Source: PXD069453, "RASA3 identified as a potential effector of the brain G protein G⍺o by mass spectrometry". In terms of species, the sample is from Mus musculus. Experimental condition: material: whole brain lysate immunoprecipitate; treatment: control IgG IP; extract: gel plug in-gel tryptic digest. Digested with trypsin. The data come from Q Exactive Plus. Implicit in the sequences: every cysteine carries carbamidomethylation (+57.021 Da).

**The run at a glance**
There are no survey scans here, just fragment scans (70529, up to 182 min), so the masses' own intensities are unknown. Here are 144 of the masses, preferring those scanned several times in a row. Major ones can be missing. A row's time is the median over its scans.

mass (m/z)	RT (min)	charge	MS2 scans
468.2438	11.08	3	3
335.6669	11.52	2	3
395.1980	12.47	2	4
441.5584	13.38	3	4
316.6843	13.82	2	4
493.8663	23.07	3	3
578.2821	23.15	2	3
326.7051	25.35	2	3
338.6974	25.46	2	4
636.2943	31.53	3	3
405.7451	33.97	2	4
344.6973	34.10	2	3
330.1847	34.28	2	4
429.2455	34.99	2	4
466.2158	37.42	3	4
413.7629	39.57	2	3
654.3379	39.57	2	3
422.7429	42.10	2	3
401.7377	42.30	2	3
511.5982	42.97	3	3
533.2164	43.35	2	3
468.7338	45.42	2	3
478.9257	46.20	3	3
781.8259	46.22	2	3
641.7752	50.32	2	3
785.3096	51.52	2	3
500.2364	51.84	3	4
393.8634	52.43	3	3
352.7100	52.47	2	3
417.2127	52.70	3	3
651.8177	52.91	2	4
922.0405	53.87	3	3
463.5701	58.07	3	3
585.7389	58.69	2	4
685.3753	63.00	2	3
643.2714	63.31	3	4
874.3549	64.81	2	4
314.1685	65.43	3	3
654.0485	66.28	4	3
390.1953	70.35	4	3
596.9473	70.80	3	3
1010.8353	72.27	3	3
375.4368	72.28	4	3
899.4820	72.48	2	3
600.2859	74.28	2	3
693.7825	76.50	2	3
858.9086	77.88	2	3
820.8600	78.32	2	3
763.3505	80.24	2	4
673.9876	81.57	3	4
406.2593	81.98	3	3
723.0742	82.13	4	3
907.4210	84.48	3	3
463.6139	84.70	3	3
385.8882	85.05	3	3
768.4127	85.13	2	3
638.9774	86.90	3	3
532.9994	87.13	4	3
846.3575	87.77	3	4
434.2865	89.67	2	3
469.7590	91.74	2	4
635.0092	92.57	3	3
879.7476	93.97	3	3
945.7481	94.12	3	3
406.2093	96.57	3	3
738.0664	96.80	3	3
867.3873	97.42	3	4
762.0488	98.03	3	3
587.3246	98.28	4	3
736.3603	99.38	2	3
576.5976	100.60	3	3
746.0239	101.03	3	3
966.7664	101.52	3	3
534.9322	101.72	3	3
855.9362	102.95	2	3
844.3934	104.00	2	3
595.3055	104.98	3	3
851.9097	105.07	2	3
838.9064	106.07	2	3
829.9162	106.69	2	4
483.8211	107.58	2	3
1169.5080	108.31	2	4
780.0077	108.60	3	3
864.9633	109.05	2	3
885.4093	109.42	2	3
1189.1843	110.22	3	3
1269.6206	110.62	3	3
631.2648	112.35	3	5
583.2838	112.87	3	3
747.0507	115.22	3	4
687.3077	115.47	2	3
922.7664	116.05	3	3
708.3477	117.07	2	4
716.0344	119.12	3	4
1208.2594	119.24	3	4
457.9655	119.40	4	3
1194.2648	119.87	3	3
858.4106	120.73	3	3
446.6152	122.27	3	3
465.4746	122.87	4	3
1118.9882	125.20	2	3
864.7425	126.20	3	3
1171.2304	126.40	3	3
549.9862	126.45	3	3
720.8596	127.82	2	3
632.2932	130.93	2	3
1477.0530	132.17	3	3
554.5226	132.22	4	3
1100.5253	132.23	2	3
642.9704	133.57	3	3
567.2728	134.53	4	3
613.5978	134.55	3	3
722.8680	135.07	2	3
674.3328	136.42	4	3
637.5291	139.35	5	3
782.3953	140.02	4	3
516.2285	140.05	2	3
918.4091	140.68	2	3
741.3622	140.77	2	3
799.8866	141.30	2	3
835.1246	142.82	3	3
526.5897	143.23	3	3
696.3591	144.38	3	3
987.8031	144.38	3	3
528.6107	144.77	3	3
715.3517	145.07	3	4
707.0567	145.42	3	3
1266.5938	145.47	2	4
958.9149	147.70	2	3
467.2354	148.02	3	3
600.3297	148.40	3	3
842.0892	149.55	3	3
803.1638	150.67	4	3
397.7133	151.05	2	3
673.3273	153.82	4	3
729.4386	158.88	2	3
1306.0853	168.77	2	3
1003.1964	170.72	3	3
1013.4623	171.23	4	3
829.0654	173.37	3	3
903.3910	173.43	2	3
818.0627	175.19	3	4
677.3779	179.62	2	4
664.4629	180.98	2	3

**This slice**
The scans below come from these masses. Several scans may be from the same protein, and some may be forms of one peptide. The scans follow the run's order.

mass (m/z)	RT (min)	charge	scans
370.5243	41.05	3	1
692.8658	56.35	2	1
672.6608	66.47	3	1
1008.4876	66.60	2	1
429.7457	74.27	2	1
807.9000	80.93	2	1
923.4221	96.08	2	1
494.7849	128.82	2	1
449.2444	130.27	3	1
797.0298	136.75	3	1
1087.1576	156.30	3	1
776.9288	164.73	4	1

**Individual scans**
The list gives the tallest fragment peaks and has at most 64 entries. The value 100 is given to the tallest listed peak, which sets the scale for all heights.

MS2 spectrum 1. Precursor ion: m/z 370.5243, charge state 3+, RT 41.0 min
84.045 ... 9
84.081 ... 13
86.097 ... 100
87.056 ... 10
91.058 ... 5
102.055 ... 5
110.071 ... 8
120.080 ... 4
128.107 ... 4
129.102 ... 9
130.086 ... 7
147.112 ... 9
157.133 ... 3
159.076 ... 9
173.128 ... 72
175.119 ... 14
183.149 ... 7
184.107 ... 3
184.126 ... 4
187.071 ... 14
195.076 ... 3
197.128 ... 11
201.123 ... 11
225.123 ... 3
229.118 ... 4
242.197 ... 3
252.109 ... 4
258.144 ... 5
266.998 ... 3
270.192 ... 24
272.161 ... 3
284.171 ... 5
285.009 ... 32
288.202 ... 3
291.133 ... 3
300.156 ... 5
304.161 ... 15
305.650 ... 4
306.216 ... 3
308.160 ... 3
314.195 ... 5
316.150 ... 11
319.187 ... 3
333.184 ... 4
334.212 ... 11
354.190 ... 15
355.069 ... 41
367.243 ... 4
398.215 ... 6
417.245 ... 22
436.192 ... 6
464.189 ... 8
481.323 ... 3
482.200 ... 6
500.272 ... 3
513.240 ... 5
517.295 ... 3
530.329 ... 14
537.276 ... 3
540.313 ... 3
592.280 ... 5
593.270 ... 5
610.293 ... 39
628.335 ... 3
Fragment ions: 147.11 y1+ | 284.17 y2+ | 398.22 y3+ | 513.24 y4+ | 610.29 y5+ | 305.65 y5++ | 201.12 b2+ | 316.15 b3+ | 500.27 b5+ | 129.10 y1-H2O+ | 130.09 y1-NH3+ | 592.28 y5-H2O+ | 593.27 y5-NH3+ | 173.13 a2+ | 159.08 internal DA-CO | 187.07 internal DA | 229.12 internal LD | 252.11 internal NH | 300.16 internal LDA | 464.19 internal PDNH | 84.08 Imm-K-NH3 | 86.10 Imm-L/I | 87.06 Imm-N | 110.07 Imm-H
Candidate: SLDAIPDNHK
Reliability: high
Protein: F-actin-capping protein subunit beta (Capzb, P47757)

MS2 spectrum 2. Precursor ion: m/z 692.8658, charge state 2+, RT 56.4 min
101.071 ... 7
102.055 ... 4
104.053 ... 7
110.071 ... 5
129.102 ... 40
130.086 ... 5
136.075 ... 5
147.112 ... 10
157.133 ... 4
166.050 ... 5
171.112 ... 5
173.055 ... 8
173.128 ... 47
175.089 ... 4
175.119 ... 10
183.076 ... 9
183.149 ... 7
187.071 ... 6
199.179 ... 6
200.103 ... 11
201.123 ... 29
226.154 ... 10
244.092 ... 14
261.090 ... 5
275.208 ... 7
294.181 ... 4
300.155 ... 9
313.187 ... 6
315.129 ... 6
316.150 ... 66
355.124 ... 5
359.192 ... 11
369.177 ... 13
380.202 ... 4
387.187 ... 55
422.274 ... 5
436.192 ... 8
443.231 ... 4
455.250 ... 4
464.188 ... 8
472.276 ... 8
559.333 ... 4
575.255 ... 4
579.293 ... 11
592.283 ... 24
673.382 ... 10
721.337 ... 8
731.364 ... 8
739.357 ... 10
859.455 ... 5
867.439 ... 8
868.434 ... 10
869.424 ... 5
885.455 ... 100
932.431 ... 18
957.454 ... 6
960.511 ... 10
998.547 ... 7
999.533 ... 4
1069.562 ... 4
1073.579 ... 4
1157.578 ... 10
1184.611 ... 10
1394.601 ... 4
Compared with scan 1, this peptide measures about 275.17 Da heavier. The peaks in common include scan 1's b2+, b3+ and y1+. Shifted by that mass, divided by the ion's charge: that scan's y2+ to 559.33 (y4+ here), y3+ to 673.38 (y5+ here), y5+ to 885.46 (y7+ here), y5++ to 443.23 (y7++ here).
Fragment ions: 147.11 y1+ | 294.18 y2+ | 422.27 y3+ | 559.33 y4+ | 673.38 y5+ | 885.46 y7+ | 443.23 y7++ | 998.55 y8+ | 1184.61 y10+ | 201.12 b2+ | 316.15 b3+ | 387.19 b4+ | 129.10 y1-H2O+ | 130.09 y1-NH3+ | 867.44 y7-H2O+ | 868.43 y7-NH3+ | 369.18 b4-H2O+ | 173.13 a2+ | 359.19 a4+ | 187.07 internal DA | 300.16 internal LDA | 380.20 internal NHK | 464.19 internal PDNH | 592.28 internal PDNHK | 110.07 Imm-H
Candidate: SLDAIPDNHKFK
Reliability: high
Protein: F-actin-capping protein subunit beta (Capzb, P47757)

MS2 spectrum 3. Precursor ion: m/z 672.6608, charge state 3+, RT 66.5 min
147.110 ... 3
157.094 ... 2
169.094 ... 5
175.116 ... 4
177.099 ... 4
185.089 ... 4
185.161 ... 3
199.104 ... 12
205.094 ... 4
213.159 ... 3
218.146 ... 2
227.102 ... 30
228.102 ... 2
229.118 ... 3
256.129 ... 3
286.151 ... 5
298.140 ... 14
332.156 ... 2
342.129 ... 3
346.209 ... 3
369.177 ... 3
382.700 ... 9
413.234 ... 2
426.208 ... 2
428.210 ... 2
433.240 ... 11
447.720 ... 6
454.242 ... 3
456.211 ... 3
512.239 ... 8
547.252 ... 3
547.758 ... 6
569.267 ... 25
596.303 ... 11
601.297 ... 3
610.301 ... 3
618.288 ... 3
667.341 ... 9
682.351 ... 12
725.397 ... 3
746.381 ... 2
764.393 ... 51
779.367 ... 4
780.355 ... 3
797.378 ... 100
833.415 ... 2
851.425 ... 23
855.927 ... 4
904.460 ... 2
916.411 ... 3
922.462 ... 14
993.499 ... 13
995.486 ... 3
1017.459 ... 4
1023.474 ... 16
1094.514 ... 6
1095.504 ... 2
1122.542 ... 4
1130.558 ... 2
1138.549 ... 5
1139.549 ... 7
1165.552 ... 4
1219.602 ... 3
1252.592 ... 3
Fragment ions: 346.21 y3+ | 433.24 y4+ | 596.30 y5+ | 667.34 y6+ | 764.39 y7+ | 382.70 y7++ | 851.43 y8+ | 922.46 y9+ | 993.50 y10+ | 1122.54 y11+ | 1219.60 y12+ | 610.30 y12++ | 286.15 b2+ | 454.24 b4+ | 569.27 b5+ | 682.35 b6+ | 797.38 b7+ | 447.72 b8++ | 1023.47 b9+ | 512.24 b9++ | 1094.51 b10+ | 547.76 b10++ | 1165.55 b11+ | 746.38 y7-H2O+ | 833.42 y8-H2O+ | 904.46 y9-H2O+ | 601.30 y12-H2O++ | 779.37 b7-H2O+ | 780.36 b7-NH3+ | 227.10 internal EP | 229.12 internal DL | 256.13 internal ASP | 298.14 internal EPA | 342.13 internal DPE | 369.18 internal PEAA | 456.21 internal PEAAS | 547.25 internal PAYSQ | 618.29 internal PAYSQA
Candidate: REPADLDPEAASPAYSQAK
Reliability: high
Protein: Isoform 6 of Unconventional myosin-XVIIIa (Myo18a, Q9JMH9-6)

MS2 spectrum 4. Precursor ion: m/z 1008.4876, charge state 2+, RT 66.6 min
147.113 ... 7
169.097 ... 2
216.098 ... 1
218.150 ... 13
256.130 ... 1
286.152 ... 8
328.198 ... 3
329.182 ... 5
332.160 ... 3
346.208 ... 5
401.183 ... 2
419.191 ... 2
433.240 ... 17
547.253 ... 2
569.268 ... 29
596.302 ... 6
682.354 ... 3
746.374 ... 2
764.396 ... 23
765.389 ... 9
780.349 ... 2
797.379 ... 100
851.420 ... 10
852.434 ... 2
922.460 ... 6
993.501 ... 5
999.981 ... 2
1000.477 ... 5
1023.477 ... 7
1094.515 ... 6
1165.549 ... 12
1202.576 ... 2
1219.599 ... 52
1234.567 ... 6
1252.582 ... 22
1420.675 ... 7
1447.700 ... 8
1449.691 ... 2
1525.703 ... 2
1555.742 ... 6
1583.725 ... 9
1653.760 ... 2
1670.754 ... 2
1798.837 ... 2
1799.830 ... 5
Same neutral mass as scan 3, at another charge and at about the same time. Shared peaks include scan 3's y3+, y4+, y5+, y7+, y8+, y9+, y10+ and y12+.
Fragment ions: 147.11 y1+ | 218.15 y2+ | 346.21 y3+ | 433.24 y4+ | 596.30 y5+ | 764.40 y7+ | 851.42 y8+ | 922.46 y9+ | 993.50 y10+ | 1219.60 y12+ | 1447.70 y14+ | 286.15 b2+ | 569.27 b5+ | 682.35 b6+ | 797.38 b7+ | 1023.48 b9+ | 1094.52 b10+ | 1165.55 b11+ | 1252.58 b12+ | 1420.68 b14+ | 1583.73 b15+ | 1670.75 b16+ | 1798.84 b17+ | 328.20 y3-H2O+ | 329.18 y3-NH3+ | 746.37 y7-H2O+ | 1202.58 y12-NH3+ | 780.35 b7-NH3+ | 1234.57 b12-H2O+ | 1653.76 b16-NH3+ | 1555.74 a15+ | 999.98 parent-NH3++ | 169.10 internal PA | 216.10 internal SQ | 256.13 internal ASP | 332.16 internal PAY | 419.19 internal SPAY | 547.25 internal PAYSQ | 1000.48 parent-NH3++ M+1
Candidate: REPADLDPEAASPAYSQAK
Reliability: high
Protein: Isoform 6 of Unconventional myosin-XVIIIa (Myo18a, Q9JMH9-6)

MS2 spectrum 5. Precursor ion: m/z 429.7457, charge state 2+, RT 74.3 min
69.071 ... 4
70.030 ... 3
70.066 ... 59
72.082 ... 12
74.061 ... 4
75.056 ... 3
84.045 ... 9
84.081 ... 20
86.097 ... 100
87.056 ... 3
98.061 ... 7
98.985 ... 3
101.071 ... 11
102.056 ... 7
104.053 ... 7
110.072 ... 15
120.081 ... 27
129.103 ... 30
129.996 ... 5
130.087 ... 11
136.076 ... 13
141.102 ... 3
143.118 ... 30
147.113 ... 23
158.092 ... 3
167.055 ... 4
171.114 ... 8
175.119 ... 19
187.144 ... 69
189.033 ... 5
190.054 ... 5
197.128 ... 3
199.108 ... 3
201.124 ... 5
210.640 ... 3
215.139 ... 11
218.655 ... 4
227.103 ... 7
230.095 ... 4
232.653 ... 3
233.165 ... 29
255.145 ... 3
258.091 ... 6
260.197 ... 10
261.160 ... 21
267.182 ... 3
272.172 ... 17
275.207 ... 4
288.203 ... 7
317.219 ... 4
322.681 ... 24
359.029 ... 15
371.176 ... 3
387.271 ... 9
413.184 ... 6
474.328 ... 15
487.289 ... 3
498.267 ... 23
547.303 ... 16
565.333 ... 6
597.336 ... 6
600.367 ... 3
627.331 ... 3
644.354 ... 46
Fragment ions: 175.12 y1+ | 387.27 y3+ | 547.30 y4+ | 644.35 y5+ | 322.68 y5++ | 215.14 b2+ | 158.09 y1-NH3+ | 627.33 y5-NH3+ | 197.13 b2-H2O+ | 74.06 a1+ | 187.14 a2+ | 230.10 internal PC-CO | 258.09 internal PC | 371.18 internal LPC | 70.07 Imm-P | 72.08 Imm-V | 86.10 Imm-L/I
Candidate: TLPCLVR
Reliability: fairly high
Protein: Armadillo repeat-containing protein 8 (Armc8, Q9DBR3)

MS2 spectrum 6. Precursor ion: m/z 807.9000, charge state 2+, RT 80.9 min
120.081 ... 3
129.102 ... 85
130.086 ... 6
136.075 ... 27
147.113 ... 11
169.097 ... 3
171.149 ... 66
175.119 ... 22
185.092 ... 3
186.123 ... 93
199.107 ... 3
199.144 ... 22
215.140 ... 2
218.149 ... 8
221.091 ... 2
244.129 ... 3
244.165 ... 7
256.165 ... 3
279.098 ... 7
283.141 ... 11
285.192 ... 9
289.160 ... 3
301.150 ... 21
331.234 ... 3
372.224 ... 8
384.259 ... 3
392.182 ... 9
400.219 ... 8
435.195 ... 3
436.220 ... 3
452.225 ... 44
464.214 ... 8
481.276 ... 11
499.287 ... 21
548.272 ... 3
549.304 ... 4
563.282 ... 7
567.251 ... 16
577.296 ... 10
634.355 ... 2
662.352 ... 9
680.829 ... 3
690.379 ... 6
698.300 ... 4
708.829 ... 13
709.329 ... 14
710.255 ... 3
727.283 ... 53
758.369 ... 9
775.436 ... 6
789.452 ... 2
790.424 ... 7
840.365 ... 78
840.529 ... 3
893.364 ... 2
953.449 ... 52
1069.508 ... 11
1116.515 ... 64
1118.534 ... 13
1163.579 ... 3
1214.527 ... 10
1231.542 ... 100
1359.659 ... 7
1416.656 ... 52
Fragment ions: 175.12 y1+ | 289.16 y2+ | 452.23 y3+ | 567.25 y4+ | 727.28 y5+ | 840.37 y6+ | 953.45 y7+ | 1116.52 y8+ | 1231.54 y9+ | 1416.66 y11+ | 708.83 y11++ | 758.37 y12++ | 199.14 b2+ | 256.17 b3+ | 384.26 b4+ | 499.29 b5+ | 662.35 b6+ | 775.44 b7+ | 1163.58 b10+ | 435.20 y3-NH3+ | 710.26 y5-NH3+ | 1214.53 y9-NH3+ | 481.28 b5-H2O+ | 171.15 a2+ | 634.36 a6+ | 186.12 internal GK | 244.13 internal KD | 279.10 internal DY | 285.19 internal VGK | 301.15 internal GKD | 392.18 internal DYL | 400.22 internal VGKD | 464.21 internal GKDY | 136.08 Imm-Y | 709.33 y11++ M+1
Candidate: VVGKDYLLCDYNR
Reliability: high
Protein: F-actin-capping protein subunit beta (Capzb, P47757)

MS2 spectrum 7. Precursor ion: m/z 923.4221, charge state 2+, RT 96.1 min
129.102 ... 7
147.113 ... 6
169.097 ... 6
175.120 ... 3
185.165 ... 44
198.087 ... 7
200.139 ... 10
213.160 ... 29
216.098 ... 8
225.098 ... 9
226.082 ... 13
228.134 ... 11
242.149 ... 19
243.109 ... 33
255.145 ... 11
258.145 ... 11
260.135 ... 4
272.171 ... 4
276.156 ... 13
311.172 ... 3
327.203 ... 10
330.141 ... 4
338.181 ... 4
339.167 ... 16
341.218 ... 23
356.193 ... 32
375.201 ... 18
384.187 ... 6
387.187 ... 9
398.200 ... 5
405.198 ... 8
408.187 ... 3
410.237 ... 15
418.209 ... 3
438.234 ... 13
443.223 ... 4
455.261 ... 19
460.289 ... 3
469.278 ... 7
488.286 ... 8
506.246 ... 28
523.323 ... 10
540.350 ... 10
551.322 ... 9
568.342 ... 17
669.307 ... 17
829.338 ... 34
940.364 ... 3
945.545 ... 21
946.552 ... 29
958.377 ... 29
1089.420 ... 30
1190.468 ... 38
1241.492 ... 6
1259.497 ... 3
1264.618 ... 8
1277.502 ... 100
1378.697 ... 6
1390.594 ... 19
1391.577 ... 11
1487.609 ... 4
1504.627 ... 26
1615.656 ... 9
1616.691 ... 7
Fragment ions: none made
Candidate: no reliable match

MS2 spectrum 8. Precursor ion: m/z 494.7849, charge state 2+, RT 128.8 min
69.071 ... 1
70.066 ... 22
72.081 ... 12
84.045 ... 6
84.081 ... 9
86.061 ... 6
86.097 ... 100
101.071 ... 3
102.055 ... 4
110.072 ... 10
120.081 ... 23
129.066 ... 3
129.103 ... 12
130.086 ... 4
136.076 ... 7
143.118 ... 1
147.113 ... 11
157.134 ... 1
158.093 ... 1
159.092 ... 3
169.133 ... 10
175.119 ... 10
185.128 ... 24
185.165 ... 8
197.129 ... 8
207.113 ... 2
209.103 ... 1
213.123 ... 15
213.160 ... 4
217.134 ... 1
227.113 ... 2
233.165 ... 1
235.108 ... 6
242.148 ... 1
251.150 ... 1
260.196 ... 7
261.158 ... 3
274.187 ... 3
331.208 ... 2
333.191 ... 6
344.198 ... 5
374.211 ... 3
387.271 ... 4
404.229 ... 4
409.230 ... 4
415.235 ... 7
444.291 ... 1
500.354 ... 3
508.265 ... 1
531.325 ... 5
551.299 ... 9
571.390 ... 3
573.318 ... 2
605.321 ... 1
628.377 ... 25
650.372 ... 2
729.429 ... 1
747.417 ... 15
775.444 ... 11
Fragment ions: 147.11 y1+ | 333.19 y2+ | 404.23 y3+ | 551.30 y4+ | 650.37 y5+ | 747.42 y6+ | 374.21 y6++ | 129.07 b2+ | 242.15 b3+ | 129.10 y1-H2O+ | 130.09 y1-NH3+ | 101.07 a2+ | 169.13 internal PV-CO | 197.13 internal PV | 344.20 internal PVF | 415.24 internal PVFA | 70.07 Imm-P | 72.08 Imm-V | 84.08 Imm-K-NH3 | 86.10 Imm-L/I | 120.08 Imm-F | 159.09 Imm-W
Candidate: AGIPVFAWK
Reliability: high
Protein: Adenosylhomocysteinase (Ahcy, P50247)

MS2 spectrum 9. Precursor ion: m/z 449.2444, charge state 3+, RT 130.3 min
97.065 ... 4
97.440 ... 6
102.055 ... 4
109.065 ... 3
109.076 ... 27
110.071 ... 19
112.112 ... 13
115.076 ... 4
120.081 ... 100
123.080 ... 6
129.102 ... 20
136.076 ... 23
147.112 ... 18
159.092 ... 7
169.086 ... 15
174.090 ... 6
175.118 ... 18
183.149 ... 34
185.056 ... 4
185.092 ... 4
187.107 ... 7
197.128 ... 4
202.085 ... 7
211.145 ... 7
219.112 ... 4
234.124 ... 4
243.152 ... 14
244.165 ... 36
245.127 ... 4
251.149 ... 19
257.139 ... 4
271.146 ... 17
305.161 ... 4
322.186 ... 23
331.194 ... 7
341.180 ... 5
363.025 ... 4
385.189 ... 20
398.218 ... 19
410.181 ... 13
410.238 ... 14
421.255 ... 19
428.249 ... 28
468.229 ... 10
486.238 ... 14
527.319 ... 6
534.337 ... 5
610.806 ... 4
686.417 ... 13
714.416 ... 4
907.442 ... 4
Fragment ions: 147.11 y1+ | 244.17 y2+ | 331.19 y3+ | 428.25 y4+ | 527.32 y5+ | 271.15 b2+ | 385.19 b3+ | 486.24 b4+ | 129.10 y1-H2O+ | 410.24 y4-H2O+ | 468.23 b4-H2O+ | 112.11 a1+ | 243.15 a2+ | 185.09 internal PS | 187.11 internal SV | 197.13 internal VP | 120.08 Imm-F
Candidate: (+26)-IMNTFSVVPSPK
Reliability: fairly high
Protein: Tubulin beta-4B chain (Tubb4b, P68372) (or a close relative)

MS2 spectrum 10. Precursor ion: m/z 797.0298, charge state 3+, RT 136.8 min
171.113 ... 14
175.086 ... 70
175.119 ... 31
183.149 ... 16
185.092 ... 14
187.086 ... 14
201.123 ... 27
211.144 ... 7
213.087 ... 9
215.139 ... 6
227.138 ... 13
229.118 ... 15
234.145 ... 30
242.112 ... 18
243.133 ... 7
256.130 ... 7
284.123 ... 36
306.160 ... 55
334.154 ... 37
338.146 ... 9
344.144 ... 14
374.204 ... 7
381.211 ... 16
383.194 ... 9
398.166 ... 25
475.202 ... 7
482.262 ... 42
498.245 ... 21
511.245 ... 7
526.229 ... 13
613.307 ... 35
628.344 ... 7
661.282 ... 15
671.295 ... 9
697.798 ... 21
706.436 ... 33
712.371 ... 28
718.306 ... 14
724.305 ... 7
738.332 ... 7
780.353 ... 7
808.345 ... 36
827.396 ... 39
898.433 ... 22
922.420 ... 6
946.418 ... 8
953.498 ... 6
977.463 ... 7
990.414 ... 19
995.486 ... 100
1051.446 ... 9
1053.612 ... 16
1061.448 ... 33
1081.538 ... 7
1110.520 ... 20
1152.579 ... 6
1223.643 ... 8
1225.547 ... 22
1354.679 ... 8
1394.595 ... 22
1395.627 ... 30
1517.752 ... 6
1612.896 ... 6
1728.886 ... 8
Fragment ions: 234.15 y2+ | 381.21 y3+ | 482.26 y4+ | 613.31 y5+ | 712.37 y6+ | 827.40 y7+ | 898.43 y8+ | 995.49 y9+ | 498.25 y9++ | 1110.52 y10+ | 1225.55 y11+ | 1395.63 y13+ | 334.15 b2+ | 671.30 b5+ | 808.35 b6+ | 1051.45 b8+ | 526.23 b8++ | 1394.60 b11+ | 697.80 b11++ | 977.46 y9-H2O+ | 306.16 a2+ | 780.35 a6+ | 171.11 internal GL | 185.09 internal DP-CO | 201.12 internal LD-CO | 213.09 internal DP | 229.12 internal LD | 284.12 internal DPA | 338.15 internal AHE | 344.14 internal LDD | 383.19 internal PADV | 475.20 internal AHEH
Candidate: FWAHEHWGLDDPADVMTFSK
Reliability: high
Protein: 4-aminobutyrate aminotransferase, mitochondrial (Abat, P61922)

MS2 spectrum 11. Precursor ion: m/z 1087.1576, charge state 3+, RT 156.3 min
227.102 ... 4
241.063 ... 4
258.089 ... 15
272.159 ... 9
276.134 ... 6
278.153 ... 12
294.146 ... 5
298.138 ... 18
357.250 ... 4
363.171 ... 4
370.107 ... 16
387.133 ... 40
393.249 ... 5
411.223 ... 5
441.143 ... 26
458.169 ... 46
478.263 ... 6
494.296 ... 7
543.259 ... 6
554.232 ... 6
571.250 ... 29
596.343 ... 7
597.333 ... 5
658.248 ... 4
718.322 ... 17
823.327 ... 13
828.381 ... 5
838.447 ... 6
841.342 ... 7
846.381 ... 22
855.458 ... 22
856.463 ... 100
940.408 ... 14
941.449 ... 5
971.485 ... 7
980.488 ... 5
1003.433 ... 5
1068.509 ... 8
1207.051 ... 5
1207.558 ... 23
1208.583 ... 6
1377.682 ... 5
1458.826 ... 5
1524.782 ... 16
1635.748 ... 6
Fragment ions: none made
Candidate: no confident match

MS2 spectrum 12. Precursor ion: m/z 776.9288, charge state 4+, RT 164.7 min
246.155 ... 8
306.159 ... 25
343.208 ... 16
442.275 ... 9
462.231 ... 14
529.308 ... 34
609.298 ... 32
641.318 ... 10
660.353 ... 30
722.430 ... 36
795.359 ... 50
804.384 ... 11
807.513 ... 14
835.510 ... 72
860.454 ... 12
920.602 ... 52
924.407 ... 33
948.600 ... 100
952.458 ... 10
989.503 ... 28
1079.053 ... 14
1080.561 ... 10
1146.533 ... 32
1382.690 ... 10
Fragment ions: 343.21 y3+ | 442.28 y4+ | 529.31 y5+ | 660.35 y6+ | 860.45 y8+ | 989.50 y9+ | 1079.05 y19++ | 722.43 b7+ | 835.51 b8+ | 948.60 b9+ | 807.51 a8+ | 920.60 a9+
Candidate: INRPALGILPPENFVDKLQESLMSVAPR
Reliability: fairly high
Protein: 4-aminobutyrate aminotransferase, mitochondrial (Abat, P61922)

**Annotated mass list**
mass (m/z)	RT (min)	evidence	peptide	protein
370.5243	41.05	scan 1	SLDAIPDNHK	Capzb
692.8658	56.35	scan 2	SLDAIPDNHKFK	Capzb
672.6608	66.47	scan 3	REPADLDPEAASPAYSQAK	Myo18a
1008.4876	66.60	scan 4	REPADLDPEAASPAYSQAK	Myo18a
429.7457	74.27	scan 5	TLPCLVR	Armc8
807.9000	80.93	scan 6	VVGKDYLLCDYNR	Capzb
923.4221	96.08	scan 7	unknown	-
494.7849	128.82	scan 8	AGIPVFAWK	Ahcy
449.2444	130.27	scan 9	(+26)-IMNTFSVVPSPK	Tubb4b (or a close relative)
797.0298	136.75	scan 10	FWAHEHWGLDDPADVMTFSK	Abat
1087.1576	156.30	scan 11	unknown	-
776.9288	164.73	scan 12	INRPALGILPPENFVDKLQESLMSVAPR	Abat

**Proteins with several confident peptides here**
- Scans 1, 2 and 6: 3 peptides of F-actin-capping protein subunit beta (Capzb, P47757). These scans cover residues 54-66 and 245-256 of its 277 residues.
- Scans 10 and 12: 2 peptides of 4-aminobutyrate aminotransferase, mitochondrial (Abat, P61922). These scans cover residues 126-153 and 338-357 of its 500 residues.